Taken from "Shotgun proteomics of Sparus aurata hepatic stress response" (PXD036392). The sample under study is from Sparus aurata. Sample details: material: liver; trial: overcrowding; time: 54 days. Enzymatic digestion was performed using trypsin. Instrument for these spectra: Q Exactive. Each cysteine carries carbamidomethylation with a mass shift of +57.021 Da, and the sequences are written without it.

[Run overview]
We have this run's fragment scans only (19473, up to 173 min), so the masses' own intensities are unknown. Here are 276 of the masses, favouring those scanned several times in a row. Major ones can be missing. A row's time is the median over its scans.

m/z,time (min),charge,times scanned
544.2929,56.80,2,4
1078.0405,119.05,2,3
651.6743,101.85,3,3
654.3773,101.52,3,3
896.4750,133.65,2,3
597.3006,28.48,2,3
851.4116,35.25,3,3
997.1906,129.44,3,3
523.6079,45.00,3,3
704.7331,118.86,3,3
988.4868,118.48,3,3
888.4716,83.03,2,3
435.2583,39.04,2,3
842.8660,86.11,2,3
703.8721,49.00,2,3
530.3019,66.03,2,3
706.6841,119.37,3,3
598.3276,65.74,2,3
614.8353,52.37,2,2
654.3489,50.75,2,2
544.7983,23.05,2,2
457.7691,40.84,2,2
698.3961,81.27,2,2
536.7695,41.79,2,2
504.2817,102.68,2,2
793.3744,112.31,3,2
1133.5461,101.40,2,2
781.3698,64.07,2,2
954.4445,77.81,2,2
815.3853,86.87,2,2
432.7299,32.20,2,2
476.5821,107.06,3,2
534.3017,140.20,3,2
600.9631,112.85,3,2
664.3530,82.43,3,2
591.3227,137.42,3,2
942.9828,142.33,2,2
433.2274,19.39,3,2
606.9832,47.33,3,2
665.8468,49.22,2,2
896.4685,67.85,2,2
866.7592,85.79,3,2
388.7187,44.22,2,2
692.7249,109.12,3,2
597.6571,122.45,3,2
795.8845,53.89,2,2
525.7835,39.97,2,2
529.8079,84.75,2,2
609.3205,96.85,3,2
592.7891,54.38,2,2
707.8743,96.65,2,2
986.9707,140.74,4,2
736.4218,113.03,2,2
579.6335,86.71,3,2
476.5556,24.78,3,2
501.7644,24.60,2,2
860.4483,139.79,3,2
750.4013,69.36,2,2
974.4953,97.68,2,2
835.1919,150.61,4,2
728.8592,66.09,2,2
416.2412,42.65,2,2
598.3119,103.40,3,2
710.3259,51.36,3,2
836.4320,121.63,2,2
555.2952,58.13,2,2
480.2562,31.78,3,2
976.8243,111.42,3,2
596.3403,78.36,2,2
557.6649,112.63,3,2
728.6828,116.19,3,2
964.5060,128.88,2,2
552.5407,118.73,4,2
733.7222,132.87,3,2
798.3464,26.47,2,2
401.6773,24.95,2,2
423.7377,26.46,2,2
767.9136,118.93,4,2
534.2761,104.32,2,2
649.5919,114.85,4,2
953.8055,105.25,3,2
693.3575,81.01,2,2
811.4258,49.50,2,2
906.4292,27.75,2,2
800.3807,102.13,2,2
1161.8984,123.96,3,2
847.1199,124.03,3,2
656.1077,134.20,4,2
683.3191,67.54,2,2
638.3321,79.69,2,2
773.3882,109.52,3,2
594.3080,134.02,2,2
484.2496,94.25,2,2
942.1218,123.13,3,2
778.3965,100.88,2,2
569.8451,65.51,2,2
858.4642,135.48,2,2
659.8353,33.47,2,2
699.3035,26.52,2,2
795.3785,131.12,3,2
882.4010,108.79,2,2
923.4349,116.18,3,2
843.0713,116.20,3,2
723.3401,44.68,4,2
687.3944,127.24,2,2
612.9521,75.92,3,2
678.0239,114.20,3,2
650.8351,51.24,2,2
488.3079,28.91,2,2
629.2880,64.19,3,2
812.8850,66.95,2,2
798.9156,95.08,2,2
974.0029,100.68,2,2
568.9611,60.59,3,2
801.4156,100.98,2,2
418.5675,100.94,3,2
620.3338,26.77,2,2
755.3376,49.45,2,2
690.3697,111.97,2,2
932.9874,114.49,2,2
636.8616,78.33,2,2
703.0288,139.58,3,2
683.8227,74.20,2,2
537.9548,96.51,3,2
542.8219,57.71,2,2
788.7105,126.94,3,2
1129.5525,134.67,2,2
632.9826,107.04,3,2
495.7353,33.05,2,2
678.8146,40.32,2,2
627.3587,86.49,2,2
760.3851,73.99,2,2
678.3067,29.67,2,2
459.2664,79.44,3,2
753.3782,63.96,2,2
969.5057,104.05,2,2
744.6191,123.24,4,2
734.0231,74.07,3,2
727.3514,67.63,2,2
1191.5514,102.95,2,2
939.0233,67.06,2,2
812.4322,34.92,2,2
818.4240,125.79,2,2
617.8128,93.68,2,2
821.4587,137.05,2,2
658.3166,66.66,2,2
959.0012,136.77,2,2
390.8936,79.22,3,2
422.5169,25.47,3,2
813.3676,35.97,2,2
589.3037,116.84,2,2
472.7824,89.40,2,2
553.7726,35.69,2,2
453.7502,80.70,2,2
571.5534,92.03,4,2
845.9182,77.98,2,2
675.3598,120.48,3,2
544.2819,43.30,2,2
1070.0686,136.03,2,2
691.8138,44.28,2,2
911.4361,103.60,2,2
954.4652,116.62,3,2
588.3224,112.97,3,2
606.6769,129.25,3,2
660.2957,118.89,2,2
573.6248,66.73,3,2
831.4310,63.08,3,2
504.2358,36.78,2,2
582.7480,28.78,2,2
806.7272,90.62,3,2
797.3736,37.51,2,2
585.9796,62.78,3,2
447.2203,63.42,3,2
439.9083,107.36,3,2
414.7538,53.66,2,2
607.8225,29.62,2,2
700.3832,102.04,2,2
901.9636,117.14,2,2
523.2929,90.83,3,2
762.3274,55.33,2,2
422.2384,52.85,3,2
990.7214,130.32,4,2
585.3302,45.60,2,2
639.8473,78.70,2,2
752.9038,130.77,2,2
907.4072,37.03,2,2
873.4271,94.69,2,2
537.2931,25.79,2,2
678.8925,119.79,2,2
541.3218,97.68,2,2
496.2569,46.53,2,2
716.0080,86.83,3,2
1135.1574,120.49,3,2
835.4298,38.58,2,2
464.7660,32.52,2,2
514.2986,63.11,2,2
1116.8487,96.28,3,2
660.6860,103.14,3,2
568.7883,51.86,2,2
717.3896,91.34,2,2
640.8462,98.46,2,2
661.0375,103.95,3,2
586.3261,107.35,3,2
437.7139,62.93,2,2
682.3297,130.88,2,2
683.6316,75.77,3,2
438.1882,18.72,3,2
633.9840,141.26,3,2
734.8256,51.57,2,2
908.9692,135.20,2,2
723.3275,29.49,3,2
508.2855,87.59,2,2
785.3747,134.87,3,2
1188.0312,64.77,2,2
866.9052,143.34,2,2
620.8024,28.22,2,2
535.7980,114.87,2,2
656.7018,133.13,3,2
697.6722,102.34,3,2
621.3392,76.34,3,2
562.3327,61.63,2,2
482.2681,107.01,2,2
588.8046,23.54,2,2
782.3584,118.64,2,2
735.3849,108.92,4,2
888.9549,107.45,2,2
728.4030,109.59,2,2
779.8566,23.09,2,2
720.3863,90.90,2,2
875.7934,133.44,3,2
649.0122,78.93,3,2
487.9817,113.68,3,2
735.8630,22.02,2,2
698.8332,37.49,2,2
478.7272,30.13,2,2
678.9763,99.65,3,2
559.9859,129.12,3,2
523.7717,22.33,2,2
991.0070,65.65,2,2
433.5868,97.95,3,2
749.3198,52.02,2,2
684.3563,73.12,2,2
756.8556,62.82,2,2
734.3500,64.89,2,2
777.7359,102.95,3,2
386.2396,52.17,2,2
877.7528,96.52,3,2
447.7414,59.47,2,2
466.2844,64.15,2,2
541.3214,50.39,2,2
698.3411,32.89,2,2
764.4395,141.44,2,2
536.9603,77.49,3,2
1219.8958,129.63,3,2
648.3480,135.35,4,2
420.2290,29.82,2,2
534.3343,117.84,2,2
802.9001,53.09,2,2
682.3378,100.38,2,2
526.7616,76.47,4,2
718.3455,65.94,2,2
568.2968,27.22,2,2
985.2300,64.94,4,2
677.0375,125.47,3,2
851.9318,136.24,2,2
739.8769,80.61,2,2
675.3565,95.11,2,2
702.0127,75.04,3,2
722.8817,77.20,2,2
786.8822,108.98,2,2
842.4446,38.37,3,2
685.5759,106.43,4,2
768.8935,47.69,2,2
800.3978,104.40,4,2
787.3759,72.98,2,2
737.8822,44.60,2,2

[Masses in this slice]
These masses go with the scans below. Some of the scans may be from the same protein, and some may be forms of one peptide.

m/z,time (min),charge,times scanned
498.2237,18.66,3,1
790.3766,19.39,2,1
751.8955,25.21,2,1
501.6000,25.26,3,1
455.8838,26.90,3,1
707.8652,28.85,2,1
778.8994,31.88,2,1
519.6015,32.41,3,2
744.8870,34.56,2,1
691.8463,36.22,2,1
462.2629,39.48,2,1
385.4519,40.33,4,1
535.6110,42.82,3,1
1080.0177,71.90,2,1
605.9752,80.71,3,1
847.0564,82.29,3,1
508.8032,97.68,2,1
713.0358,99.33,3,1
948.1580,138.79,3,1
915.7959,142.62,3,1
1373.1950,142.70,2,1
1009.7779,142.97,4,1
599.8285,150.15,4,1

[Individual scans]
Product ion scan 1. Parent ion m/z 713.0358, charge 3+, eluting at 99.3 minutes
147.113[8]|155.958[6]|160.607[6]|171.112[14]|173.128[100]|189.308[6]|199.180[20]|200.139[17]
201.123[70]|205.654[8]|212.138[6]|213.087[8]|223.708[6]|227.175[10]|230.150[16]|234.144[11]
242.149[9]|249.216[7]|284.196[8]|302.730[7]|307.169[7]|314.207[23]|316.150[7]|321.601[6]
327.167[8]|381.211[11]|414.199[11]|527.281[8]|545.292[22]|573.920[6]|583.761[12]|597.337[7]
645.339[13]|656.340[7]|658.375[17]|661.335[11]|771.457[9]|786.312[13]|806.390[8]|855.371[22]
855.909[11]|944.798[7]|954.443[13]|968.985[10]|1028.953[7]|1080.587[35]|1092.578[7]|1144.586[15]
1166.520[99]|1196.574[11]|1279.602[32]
What it could be:
  TVILSDTKLPDVTEEDFSK | 0.99
Fragment annotation: {"147.113": "y1", "173.128": "a2", "199.180": "internal IL-CO", "201.123": "b2", "212.138": "internal TK-H2O", "213.087": "internal PD", "227.175": "internal IL", "230.150": "internal TK", "234.144": "y2", "314.207": "b3", "316.150": "internal LSD", "381.211": "y3", "583.761": "y10++", "855.371": "y7", "855.909": "y15++", "954.443": "y8", "968.985": "y17++", "1166.520": "y10", "1279.602": "y11"}

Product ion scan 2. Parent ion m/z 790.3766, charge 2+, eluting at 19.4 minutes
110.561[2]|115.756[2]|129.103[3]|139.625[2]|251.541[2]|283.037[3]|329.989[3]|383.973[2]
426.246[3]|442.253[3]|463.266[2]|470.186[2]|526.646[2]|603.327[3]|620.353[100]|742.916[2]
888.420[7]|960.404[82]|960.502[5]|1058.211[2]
What it could be:
  SAAESEGGRDPPPGPR | 0.60
Fragment annotation: {"426.246": "y4", "603.327": "y6-NH3", "620.353": "y6", "960.404": "b10"}

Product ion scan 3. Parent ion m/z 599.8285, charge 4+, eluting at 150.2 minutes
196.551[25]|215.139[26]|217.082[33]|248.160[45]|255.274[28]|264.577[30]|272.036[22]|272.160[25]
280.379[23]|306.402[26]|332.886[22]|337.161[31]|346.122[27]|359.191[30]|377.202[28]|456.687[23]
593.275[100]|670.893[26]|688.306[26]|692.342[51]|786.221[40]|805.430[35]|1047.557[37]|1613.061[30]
What it could be:
  LGTITVSEVAQHILELVTDETK | 0.90
Fragment annotation: {"215.139": "internal TI", "217.082": "internal SE", "248.160": "y2", "272.160": "b3", "337.161": "internal AQH", "346.122": "internal TDE", "359.191": "y3-H2O", "377.202": "y3", "593.275": "y5", "692.342": "y6", "805.430": "y7", "1047.557": "y9"}

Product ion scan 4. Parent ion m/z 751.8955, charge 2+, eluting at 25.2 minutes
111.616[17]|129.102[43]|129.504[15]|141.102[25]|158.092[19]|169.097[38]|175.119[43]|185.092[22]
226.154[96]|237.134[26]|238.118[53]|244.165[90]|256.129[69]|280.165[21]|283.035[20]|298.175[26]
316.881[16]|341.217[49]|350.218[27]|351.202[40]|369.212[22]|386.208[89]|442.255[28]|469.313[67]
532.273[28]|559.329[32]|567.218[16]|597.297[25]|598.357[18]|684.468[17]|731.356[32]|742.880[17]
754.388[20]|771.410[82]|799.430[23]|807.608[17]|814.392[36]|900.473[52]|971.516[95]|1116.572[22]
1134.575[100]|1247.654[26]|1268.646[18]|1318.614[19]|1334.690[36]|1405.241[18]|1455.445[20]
What it could be:
  APSIYATNSEPKPK | 0.99
Fragment annotation: {"129.102": "y1-H2O", "141.102": "a2", "169.097": "b2", "185.092": "internal PS", "226.154": "y2-H2O", "238.118": "b3-H2O", "244.165": "y2", "256.129": "b3", "280.165": "internal PSI-H2O", "298.175": "internal PSI", "341.217": "a4", "351.202": "b4-H2O", "369.212": "b4", "469.313": "y4", "532.273": "b5", "598.357": "y5", "742.880": "prec-H2O++", "799.430": "y7", "900.473": "y8", "971.516": "y9", "1116.572": "y10-H2O", "1134.575": "y10", "1247.654": "y11", "1334.690": "y12"}

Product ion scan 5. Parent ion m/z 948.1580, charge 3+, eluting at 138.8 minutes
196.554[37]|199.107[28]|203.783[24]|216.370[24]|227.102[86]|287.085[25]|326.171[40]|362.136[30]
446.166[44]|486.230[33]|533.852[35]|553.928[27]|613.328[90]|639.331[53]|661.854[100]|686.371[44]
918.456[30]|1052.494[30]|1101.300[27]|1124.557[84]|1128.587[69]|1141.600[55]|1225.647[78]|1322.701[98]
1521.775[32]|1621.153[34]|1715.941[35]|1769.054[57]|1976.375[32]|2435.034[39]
What it could be:
  ATGQQPGEELLPEVAPPPLMTPDVEVK | 0.90
Fragment annotation: {"199.107": "internal TP", "227.102": "internal PE", "326.171": "internal PEV", "486.230": "b5", "613.328": "y11++", "639.331": "internal PGEELL", "661.854": "y12++", "686.371": "y6", "918.456": "y8", "1124.557": "b11", "1128.587": "y10", "1225.647": "y11", "1322.701": "y12"}

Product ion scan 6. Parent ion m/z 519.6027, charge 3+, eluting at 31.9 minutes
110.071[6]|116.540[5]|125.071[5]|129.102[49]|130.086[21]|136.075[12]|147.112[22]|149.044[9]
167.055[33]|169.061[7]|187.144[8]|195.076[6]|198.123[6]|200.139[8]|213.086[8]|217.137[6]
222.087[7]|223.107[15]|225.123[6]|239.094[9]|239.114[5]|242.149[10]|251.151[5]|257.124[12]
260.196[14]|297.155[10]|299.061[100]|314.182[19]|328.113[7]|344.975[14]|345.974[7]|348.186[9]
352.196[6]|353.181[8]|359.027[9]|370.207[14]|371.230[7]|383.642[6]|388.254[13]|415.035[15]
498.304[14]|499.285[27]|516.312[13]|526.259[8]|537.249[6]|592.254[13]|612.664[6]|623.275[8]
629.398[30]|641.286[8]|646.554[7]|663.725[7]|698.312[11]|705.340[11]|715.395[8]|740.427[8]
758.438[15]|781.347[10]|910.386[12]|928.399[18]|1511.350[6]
What it could be:
  KANPDDGTELQQLK | 0.99
Fragment annotation: {"129.102": "y1-H2O", "130.086": "y1-NH3", "147.112": "y1", "200.139": "b2", "260.196": "y2", "297.155": "b3-NH3", "314.182": "b3", "328.113": "internal PDD", "370.207": "internal LQQ", "371.230": "y3-NH3", "388.254": "y3", "498.304": "y4-H2O", "499.285": "y4-NH3", "516.312": "y4", "526.259": "b5", "623.275": "b6-H2O", "629.398": "y5", "641.286": "b6", "698.312": "b7", "740.427": "y6-H2O", "758.438": "y6", "781.347": "b8-H2O", "910.386": "b9-H2O", "928.399": "b9"}

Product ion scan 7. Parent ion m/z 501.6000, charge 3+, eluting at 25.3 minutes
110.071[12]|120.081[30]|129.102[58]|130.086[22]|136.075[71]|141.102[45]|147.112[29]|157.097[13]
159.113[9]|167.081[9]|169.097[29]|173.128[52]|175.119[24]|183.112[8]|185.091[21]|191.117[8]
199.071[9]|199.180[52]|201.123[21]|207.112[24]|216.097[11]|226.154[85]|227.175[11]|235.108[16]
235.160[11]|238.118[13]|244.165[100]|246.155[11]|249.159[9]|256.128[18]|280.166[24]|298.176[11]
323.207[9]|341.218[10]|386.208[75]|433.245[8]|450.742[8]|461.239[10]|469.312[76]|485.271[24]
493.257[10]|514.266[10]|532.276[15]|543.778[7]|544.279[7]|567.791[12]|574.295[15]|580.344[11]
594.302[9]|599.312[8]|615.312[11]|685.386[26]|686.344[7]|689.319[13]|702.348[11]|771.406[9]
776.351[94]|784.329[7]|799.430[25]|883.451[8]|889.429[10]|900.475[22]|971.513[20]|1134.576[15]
Same neutral mass as scan 4, at another charge and at about the same time. Recurring here: scan 4's b3, b5, y2, y4, y7, y8, y9 and y10.
What it could be:
  APSIYATNSEPKPK | 0.99
Fragment annotation: {"129.102": "y1-H2O", "130.086": "y1-NH3", "136.075": "imm. Y", "141.102": "a2", "147.112": "y1", "157.097": "internal PS-CO", "167.081": "internal PS-H2O", "169.097": "b2", "173.128": "internal SI-CO", "183.112": "internal SI-H2O", "185.091": "internal PS", "201.123": "internal SI", "207.112": "internal YA-CO", "216.097": "internal TN", "226.154": "y2-H2O", "235.108": "internal YA", "235.160": "y4++", "238.118": "b3-H2O", "244.165": "y2", "256.128": "b3", "280.166": "internal PSI-H2O", "298.176": "internal PSI", "323.207": "internal PKP", "450.742": "y8++", "461.239": "internal PSIY", "469.312": "y4", "514.266": "b5-H2O", "532.276": "b5", "567.791": "y10++", "580.344": "y5-H2O", "685.386": "y6", "686.344": "b7-H2O", "799.430": "y7", "883.451": "y8-NH3", "900.475": "y8", "971.513": "y9", "1134.576": "y10"}

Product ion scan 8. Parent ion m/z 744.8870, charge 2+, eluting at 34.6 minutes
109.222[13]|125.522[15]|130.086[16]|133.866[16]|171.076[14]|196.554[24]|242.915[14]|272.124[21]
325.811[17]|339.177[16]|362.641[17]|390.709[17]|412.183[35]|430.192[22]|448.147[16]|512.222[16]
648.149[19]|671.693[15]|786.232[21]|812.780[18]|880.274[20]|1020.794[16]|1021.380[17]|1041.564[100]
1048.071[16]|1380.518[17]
What it could be:
  FSNVKSLQHLCR | 0.45
Fragment annotation: {"1041.564": "b9"}

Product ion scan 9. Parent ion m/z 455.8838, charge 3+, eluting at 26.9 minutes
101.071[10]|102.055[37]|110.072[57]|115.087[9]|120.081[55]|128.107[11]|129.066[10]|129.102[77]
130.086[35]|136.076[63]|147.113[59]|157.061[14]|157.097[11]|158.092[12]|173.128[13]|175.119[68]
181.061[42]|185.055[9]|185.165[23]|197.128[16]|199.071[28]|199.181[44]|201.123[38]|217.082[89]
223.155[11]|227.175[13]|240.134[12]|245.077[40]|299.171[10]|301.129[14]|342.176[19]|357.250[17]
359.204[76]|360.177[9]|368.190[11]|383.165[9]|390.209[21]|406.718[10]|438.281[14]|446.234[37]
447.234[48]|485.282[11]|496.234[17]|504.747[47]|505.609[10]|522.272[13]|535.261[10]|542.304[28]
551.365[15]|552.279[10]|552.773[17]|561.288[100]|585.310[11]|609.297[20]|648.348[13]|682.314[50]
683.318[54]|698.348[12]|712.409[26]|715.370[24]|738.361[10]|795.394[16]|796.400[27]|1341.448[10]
What it could be:
  DELDRQYSPSR | 0.99
Fragment annotation: {"101.071": "imm. Q", "102.055": "imm. E", "136.076": "imm. Y", "158.092": "y1-NH3", "175.119": "y1", "217.082": "a2", "245.077": "b2", "342.176": "y3-NH3", "359.204": "y3", "360.177": "y6-H2O++", "446.234": "y4", "447.234": "y7++", "496.234": "y8-NH3++", "504.747": "y8++", "535.261": "internal RQYS", "552.279": "y9-H2O++", "552.773": "y9-NH3++", "561.288": "y9++", "609.297": "y5", "683.318": "prec++"}

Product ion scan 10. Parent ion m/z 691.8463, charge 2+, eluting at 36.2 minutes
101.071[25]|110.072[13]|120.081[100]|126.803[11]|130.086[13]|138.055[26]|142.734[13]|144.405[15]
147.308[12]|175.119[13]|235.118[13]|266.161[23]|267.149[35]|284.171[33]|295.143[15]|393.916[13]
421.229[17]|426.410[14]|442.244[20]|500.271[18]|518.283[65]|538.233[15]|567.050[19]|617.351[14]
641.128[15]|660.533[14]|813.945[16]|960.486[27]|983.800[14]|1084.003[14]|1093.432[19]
What it could be:
  FFQDEVVPHHK | 0.99
Fragment annotation: {"101.071": "imm. Q", "110.072": "imm. H", "120.081": "imm. F", "130.086": "y1-NH3", "235.118": "internal PH", "266.161": "y2-H2O", "267.149": "a2", "284.171": "y2", "295.143": "b2", "421.229": "y3", "500.271": "y4-H2O", "518.283": "y4", "538.233": "b4", "617.351": "y5", "960.486": "y8"}

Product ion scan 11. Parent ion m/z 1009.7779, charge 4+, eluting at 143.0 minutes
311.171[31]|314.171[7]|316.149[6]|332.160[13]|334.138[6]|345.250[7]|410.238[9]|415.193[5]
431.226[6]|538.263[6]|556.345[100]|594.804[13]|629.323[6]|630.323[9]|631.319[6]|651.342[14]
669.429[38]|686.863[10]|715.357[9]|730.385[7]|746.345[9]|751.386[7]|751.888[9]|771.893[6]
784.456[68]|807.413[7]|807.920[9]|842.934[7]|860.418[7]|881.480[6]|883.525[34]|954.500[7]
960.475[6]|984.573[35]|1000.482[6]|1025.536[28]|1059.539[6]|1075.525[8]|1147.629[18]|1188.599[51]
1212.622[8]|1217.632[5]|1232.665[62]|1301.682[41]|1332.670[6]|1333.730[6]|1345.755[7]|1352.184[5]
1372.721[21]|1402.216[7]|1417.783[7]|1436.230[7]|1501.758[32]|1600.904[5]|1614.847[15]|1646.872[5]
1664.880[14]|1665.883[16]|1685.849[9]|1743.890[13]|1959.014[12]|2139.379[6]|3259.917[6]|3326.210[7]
What it could be:
  LANAIERDAAYLAELETLDNGKPYAVSYTVDIPNVVK | 0.90
Fragment annotation: {"311.171": "internal PNV", "314.171": "internal AIE", "316.149": "internal TVD", "332.160": "internal PYA", "345.250": "y3", "410.238": "internal PNVV", "415.193": "internal DNGK", "431.226": "internal PYAV", "556.345": "y5", "594.804": "b11++", "651.342": "b12++", "669.429": "y6", "686.863": "b13++", "751.386": "b14++", "751.888": "b14++ isotope", "784.456": "y7", "807.920": "b15++", "883.525": "y8", "954.500": "b9", "984.573": "y9", "1025.536": "b10", "1147.629": "y10", "1188.599": "b11", "1217.632": "y11-NH3", "1301.682": "b12", "1333.730": "y12", "1352.184": "b25++", "1372.721": "b13", "1436.230": "b27-H2O++", "1501.758": "b14", "1614.847": "b15", "1646.872": "y15-H2O", "1664.880": "y15", "1665.883": "y15 isotope", "1743.890": "b16"}
Probably mixed in: LAPSRQDIYQEQLAAIPEFQGLGPLFK [z=3] - b8 881.480, y11 1232.665, y12 1345.755, y15 1600.904

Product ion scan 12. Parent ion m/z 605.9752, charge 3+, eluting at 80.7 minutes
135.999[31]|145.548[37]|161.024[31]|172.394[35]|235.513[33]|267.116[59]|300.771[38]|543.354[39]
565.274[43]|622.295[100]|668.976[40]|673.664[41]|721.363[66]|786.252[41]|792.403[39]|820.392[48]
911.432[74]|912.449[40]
What it could be:
  SAGFHPSGAVLAVGTMTGR | 0.90
Fragment annotation: {"565.274": "y5", "622.295": "y6", "721.363": "y7", "792.403": "y8", "911.432": "b10"}

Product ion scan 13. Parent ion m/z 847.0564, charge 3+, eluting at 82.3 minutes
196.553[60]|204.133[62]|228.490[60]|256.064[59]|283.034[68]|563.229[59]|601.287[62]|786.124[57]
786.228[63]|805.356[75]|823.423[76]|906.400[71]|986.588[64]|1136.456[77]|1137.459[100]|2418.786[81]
What it could be:
  KVDFDEGELLEKDDTLEDDEGK | 0.60
Fragment annotation: {"204.133": "y2", "563.229": "y5", "805.356": "y7", "906.400": "y8", "1136.456": "y10", "1137.459": "y10 isotope"}

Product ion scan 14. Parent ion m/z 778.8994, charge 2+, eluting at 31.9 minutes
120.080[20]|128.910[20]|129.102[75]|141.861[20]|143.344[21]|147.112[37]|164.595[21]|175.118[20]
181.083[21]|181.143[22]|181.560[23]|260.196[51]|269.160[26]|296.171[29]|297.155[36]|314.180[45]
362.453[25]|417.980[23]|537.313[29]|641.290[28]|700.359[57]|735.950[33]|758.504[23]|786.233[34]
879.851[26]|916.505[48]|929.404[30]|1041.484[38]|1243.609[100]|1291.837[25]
The same neutral mass as scan 6, in a different charge state and at about the same time. Recurring here: that scan's b3, b6, y1 and y2.
What it could be:
  KANPDDGTELQQLK | 0.90
Fragment annotation: {"129.102": "y1-H2O", "147.112": "y1", "260.196": "y2", "296.171": "b3-H2O", "297.155": "b3-NH3", "314.180": "b3", "641.290": "b6", "916.505": "y8", "1041.484": "b10", "1243.609": "y11"}

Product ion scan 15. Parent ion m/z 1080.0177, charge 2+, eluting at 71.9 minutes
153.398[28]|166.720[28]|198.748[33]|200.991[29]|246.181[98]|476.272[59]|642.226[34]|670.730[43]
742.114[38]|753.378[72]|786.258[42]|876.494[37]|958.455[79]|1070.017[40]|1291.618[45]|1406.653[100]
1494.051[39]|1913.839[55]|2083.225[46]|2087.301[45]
What it could be:
  ASGTGRELGEYGLDNYTEVK | 0.90
Fragment annotation: {"246.181": "y2", "476.272": "y4", "753.378": "y6", "958.455": "b10", "1291.618": "b13", "1406.653": "b14", "1913.839": "b18"}

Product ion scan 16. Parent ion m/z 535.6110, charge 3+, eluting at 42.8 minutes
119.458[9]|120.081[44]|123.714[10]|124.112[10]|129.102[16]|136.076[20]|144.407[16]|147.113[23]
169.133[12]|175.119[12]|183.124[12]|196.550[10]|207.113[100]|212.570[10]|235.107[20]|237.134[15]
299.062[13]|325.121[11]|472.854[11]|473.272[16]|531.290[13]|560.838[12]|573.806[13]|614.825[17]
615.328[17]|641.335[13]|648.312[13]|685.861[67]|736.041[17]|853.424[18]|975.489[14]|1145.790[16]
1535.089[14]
What it could be:
  SFAAPRPYSPATPSR | 0.90
Fragment annotation: {"120.081": "imm. F", "136.076": "imm. Y", "175.119": "y1", "207.113": "a2", "235.107": "b2", "531.290": "y5", "614.825": "y11++", "615.328": "y11++ isotope", "641.335": "y12-H2O++", "685.861": "y13++", "975.489": "y9"}

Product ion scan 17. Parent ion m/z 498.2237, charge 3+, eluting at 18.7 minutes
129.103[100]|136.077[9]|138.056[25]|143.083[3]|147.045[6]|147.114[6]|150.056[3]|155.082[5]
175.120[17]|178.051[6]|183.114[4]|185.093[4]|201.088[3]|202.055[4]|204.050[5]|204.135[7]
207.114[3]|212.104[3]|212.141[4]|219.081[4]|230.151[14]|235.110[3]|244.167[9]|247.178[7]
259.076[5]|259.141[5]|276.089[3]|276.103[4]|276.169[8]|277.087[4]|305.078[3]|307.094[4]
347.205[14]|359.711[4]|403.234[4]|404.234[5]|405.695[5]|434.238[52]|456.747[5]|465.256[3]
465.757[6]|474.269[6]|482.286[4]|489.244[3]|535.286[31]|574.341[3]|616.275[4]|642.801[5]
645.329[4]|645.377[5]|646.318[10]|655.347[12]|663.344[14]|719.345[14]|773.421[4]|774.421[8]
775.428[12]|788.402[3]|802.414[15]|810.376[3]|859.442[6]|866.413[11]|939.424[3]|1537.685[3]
What it could be: unassigned

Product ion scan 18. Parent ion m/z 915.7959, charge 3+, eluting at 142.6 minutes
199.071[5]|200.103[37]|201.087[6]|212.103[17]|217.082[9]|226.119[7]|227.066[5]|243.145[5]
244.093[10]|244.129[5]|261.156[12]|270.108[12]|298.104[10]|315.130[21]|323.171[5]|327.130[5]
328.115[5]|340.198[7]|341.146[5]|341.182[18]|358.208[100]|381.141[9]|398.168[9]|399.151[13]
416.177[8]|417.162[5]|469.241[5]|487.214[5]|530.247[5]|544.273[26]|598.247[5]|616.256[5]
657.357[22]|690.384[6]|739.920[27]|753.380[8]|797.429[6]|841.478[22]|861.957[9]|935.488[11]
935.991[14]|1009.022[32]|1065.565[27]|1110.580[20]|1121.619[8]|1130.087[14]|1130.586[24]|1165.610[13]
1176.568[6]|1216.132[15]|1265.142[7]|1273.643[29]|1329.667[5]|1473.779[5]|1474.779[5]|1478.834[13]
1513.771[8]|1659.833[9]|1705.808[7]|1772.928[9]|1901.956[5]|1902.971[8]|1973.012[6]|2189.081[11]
What it could be:
  AQDTAELFFEDVRLPGDAILGEPNK | 0.99
Fragment annotation: {"199.071": "internal DT-H2O", "200.103": "b2", "201.087": "internal AE", "212.103": "internal PN", "217.082": "internal DT", "243.145": "y2-H2O", "244.093": "internal QD", "244.129": "y4++", "261.156": "y2", "270.108": "internal PGD", "298.104": "b3-NH3", "315.130": "b3", "340.198": "y3-H2O", "341.146": "internal EPN", "341.182": "y3-NH3", "358.208": "y3", "398.168": "b4-H2O", "399.151": "b4-NH3", "416.177": "b4", "417.162": "internal DTAE", "469.241": "y4-H2O", "487.214": "b5", "544.273": "y5", "598.247": "b6-H2O", "616.256": "b6", "657.357": "y6", "690.384": "y13++", "739.920": "y14++", "797.429": "y15++", "841.478": "y8", "861.957": "y16++", "935.488": "y17++", "935.991": "y17++ isotope", "1009.022": "y18++", "1065.565": "y19++", "1110.580": "y11", "1165.610": "y21++", "1216.132": "y22++", "1273.643": "y23++", "1478.834": "y14"}

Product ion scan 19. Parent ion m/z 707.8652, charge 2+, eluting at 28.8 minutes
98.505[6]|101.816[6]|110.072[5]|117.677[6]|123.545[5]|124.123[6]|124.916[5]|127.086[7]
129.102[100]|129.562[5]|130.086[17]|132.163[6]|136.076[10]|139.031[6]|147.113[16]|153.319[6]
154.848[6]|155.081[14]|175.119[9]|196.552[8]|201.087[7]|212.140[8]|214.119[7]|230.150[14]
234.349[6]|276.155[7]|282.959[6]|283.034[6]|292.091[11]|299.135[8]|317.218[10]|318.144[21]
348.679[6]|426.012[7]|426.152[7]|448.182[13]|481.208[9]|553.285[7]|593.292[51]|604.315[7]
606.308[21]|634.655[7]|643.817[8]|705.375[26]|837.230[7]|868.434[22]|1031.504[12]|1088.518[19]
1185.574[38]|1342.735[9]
What it could be:
  KTPGYYVTSAAEK | 0.99
Fragment annotation: {"127.086": "internal PG-CO", "129.102": "y1-H2O", "130.086": "y1-NH3", "136.076": "imm. Y", "147.113": "y1", "155.081": "internal PG", "201.087": "internal AE", "212.140": "b2-H2O", "230.150": "b2", "276.155": "y2", "318.144": "internal PGY", "481.208": "internal PGYY", "593.292": "y11++", "606.308": "y6", "643.817": "y12++", "705.375": "y7", "868.434": "y8", "1031.504": "y9", "1088.518": "y10", "1185.574": "y11"}

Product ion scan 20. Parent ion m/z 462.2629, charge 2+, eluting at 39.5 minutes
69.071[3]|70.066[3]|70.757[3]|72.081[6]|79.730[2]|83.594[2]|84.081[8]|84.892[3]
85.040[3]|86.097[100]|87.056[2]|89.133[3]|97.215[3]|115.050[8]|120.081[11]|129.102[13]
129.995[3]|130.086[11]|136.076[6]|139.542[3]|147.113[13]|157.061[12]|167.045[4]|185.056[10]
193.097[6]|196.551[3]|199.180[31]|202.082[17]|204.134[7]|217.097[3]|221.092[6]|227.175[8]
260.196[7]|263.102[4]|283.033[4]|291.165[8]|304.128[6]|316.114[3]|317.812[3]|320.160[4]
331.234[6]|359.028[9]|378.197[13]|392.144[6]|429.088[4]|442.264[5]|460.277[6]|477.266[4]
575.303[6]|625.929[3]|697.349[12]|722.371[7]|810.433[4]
What it could be:
  ILGYVSSGK | 0.99
Fragment annotation: {"72.081": "imm. V", "84.081": "imm. K-NH3", "86.097": "imm. L/I", "129.102": "y1-H2O", "130.086": "y1-NH3", "136.076": "imm. Y", "147.113": "y1", "193.097": "internal GY-CO", "199.180": "a2", "204.134": "y2", "221.092": "internal GY", "227.175": "b2", "291.165": "y3", "320.160": "internal GYV", "378.197": "y4", "477.266": "y5", "697.349": "y7", "810.433": "y8"}
Probably mixed in: SNFDEALK [z=2] - b2 202.082, y2 260.196, y3 331.234, y4 460.277, y5 575.303, y6 722.371

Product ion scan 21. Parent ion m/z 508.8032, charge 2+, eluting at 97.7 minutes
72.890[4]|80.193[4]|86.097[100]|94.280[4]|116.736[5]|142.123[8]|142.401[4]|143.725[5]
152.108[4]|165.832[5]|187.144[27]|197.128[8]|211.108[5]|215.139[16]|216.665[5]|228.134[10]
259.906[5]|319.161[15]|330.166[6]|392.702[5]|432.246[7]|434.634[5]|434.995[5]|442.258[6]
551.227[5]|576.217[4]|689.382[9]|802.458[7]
What it could be:
  LTLSGLIDGK | 0.85
Fragment annotation: {"86.097": "imm. L/I", "187.144": "a2", "197.128": "b2-H2O", "215.139": "b2", "319.161": "y3", "432.246": "y4", "689.382": "y7", "802.458": "y8"}

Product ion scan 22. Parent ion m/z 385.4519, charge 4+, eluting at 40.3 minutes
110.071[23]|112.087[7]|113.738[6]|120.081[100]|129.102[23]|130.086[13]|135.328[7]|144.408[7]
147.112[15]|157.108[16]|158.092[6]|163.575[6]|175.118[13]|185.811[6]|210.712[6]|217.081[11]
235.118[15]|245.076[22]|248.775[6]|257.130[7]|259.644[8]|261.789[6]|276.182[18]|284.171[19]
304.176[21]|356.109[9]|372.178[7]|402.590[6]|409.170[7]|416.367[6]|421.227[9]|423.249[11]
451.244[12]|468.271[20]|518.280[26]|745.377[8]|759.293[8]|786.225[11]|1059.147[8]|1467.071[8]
Against scan 10, this peptide measures about 156.10 Da heavier. The peaks in common include that scan's y2, y3 and y4. Shifted by that mass: that scan's b2 to 451.244 (b3 here).
What it could be:
  RFFQDEVVPHHK | 0.99
Fragment annotation: {"110.071": "imm. H", "112.087": "imm. R-NH3", "120.081": "imm. F", "129.102": "y1-H2O", "130.086": "y1-NH3", "147.112": "y1", "217.081": "internal DE-CO", "235.118": "internal PH", "245.076": "internal DE", "259.644": "y4++", "276.182": "a2", "284.171": "y2", "304.176": "b2", "372.178": "internal PHH", "421.227": "y3", "423.249": "a3", "451.244": "b3", "518.280": "y4"}

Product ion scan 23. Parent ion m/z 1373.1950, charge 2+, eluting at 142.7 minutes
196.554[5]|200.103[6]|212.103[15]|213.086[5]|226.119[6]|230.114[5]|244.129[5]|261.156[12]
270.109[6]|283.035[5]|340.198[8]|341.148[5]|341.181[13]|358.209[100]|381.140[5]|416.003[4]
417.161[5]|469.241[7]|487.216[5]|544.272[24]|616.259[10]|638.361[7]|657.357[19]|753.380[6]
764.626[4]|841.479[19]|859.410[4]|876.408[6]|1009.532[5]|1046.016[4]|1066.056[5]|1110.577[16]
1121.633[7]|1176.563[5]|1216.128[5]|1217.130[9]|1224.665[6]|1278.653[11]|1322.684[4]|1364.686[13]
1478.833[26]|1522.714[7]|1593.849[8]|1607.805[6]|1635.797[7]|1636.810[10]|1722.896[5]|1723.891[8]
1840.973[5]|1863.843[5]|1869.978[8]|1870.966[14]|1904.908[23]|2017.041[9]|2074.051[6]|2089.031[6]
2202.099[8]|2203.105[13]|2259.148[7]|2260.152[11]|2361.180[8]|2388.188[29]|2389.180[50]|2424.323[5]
Same neutral mass as scan 18, in a different charge state and at about the same time. Shared peaks include that scan's y2, y3, y5, y6, y8, y11, y14 and y22++.
What it could be:
  AQDTAELFFEDVRLPGDAILGEPNK | 0.99
Fragment annotation: {"200.103": "b2", "212.103": "internal PN", "244.129": "y2-NH3", "261.156": "y2", "270.109": "internal PGD", "340.198": "y3-H2O", "341.148": "internal EPN", "341.181": "y3-NH3", "358.209": "y3", "417.161": "internal DTAE", "469.241": "y4-H2O", "487.216": "b5", "544.272": "y5", "616.259": "b6", "657.357": "y6", "841.479": "y8", "876.408": "b8", "1110.577": "y11", "1216.128": "y22++", "1364.686": "prec-NH3++", "1478.833": "y14", "1522.714": "b13", "1593.849": "y15", "1607.805": "a14", "1635.797": "b14", "1636.810": "b14 isotope", "1722.896": "y16", "1723.891": "y16 isotope", "1869.978": "y17", "1870.966": "y17 isotope", "1904.908": "b17", "2017.041": "y18", "2089.031": "b19", "2202.099": "b20", "2203.105": "b20 isotope", "2259.148": "b21", "2260.152": "b21 isotope", "2388.188": "b22", "2389.180": "b22 isotope"}

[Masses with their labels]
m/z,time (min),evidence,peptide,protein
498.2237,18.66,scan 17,unassigned,-
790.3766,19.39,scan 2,SAAESEGGRDPPPGPR (uncertain),"USP5, if the peptide is right"
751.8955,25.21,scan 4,APSIYATNSEPKPK,COBLL1
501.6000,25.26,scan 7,APSIYATNSEPKPK,COBLL1
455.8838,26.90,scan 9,DELDRQYSPSR,AFMID
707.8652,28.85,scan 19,KTPGYYVTSAAEK,COBLL1
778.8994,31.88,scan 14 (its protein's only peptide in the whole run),KANPDDGTELQQLK,SLC2A2 (rests on one peptide)
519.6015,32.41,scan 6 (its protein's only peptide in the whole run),KANPDDGTELQQLK,SLC2A2 (rests on one peptide)
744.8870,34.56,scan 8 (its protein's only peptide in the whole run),FSNVKSLQHLCR (only a guess),"SOCS7, if the peptide is right (rests on one peptide)"
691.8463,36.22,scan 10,FFQDEVVPHHK,ACADL
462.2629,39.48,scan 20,ILGYVSSGK,ALDH2
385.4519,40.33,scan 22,RFFQDEVVPHHK,ACADL
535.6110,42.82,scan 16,SFAAPRPYSPATPSR,COBLL1
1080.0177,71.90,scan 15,ASGTGRELGEYGLDNYTEVK,ALDH2
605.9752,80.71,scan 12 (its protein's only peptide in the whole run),SAGFHPSGAVLAVGTMTGR,EML2 (rests on one peptide)
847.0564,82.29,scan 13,KVDFDEGELLEKDDTLEDDEGK (uncertain),"EIF2S2, if the peptide is right"
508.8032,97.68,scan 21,LTLSGLIDGK,vdac3
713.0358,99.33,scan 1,TVILSDTKLPDVTEEDFSK,KHK
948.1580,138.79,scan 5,ATGQQPGEELLPEVAPPPLMTPDVEVK,USP5
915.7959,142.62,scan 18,AQDTAELFFEDVRLPGDAILGEPNK,ACADL
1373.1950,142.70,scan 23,AQDTAELFFEDVRLPGDAILGEPNK,ACADL
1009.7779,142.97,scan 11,LANAIERDAAYLAELETLDNGKPYAVSYTVDIPNVVK,ALDH2
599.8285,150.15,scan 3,LGTITVSEVAQHILELVTDETK,15-hydroxyprostaglandin dehydrogenase [NAD(+)] (A0A671YDM0)

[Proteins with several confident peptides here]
- Scans 4, 7, 16 and 19: 3 peptides of Cordon-bleu WH2 repeat protein like 1 (COBLL1, A0A671XJD6). These scans cover residues 678-691, 849-861 and 948-962 of its 1053 residues.
- Scans 10, 18, 22 and 23: 3 peptides of Long-chain specific acyl-CoA dehydrogenase, mitochondrial (ACADL, A0A671WYB1). These scans cover residues 68-79 and 257-281 of its 432 residues.
- Scans 11, 15 and 20: 3 peptides of aldehyde dehydrogenase (NAD(+)) (ALDH2, A0A671XID6). These scans cover residues 112-148, 374-382 and 491-510 of its 521 residues.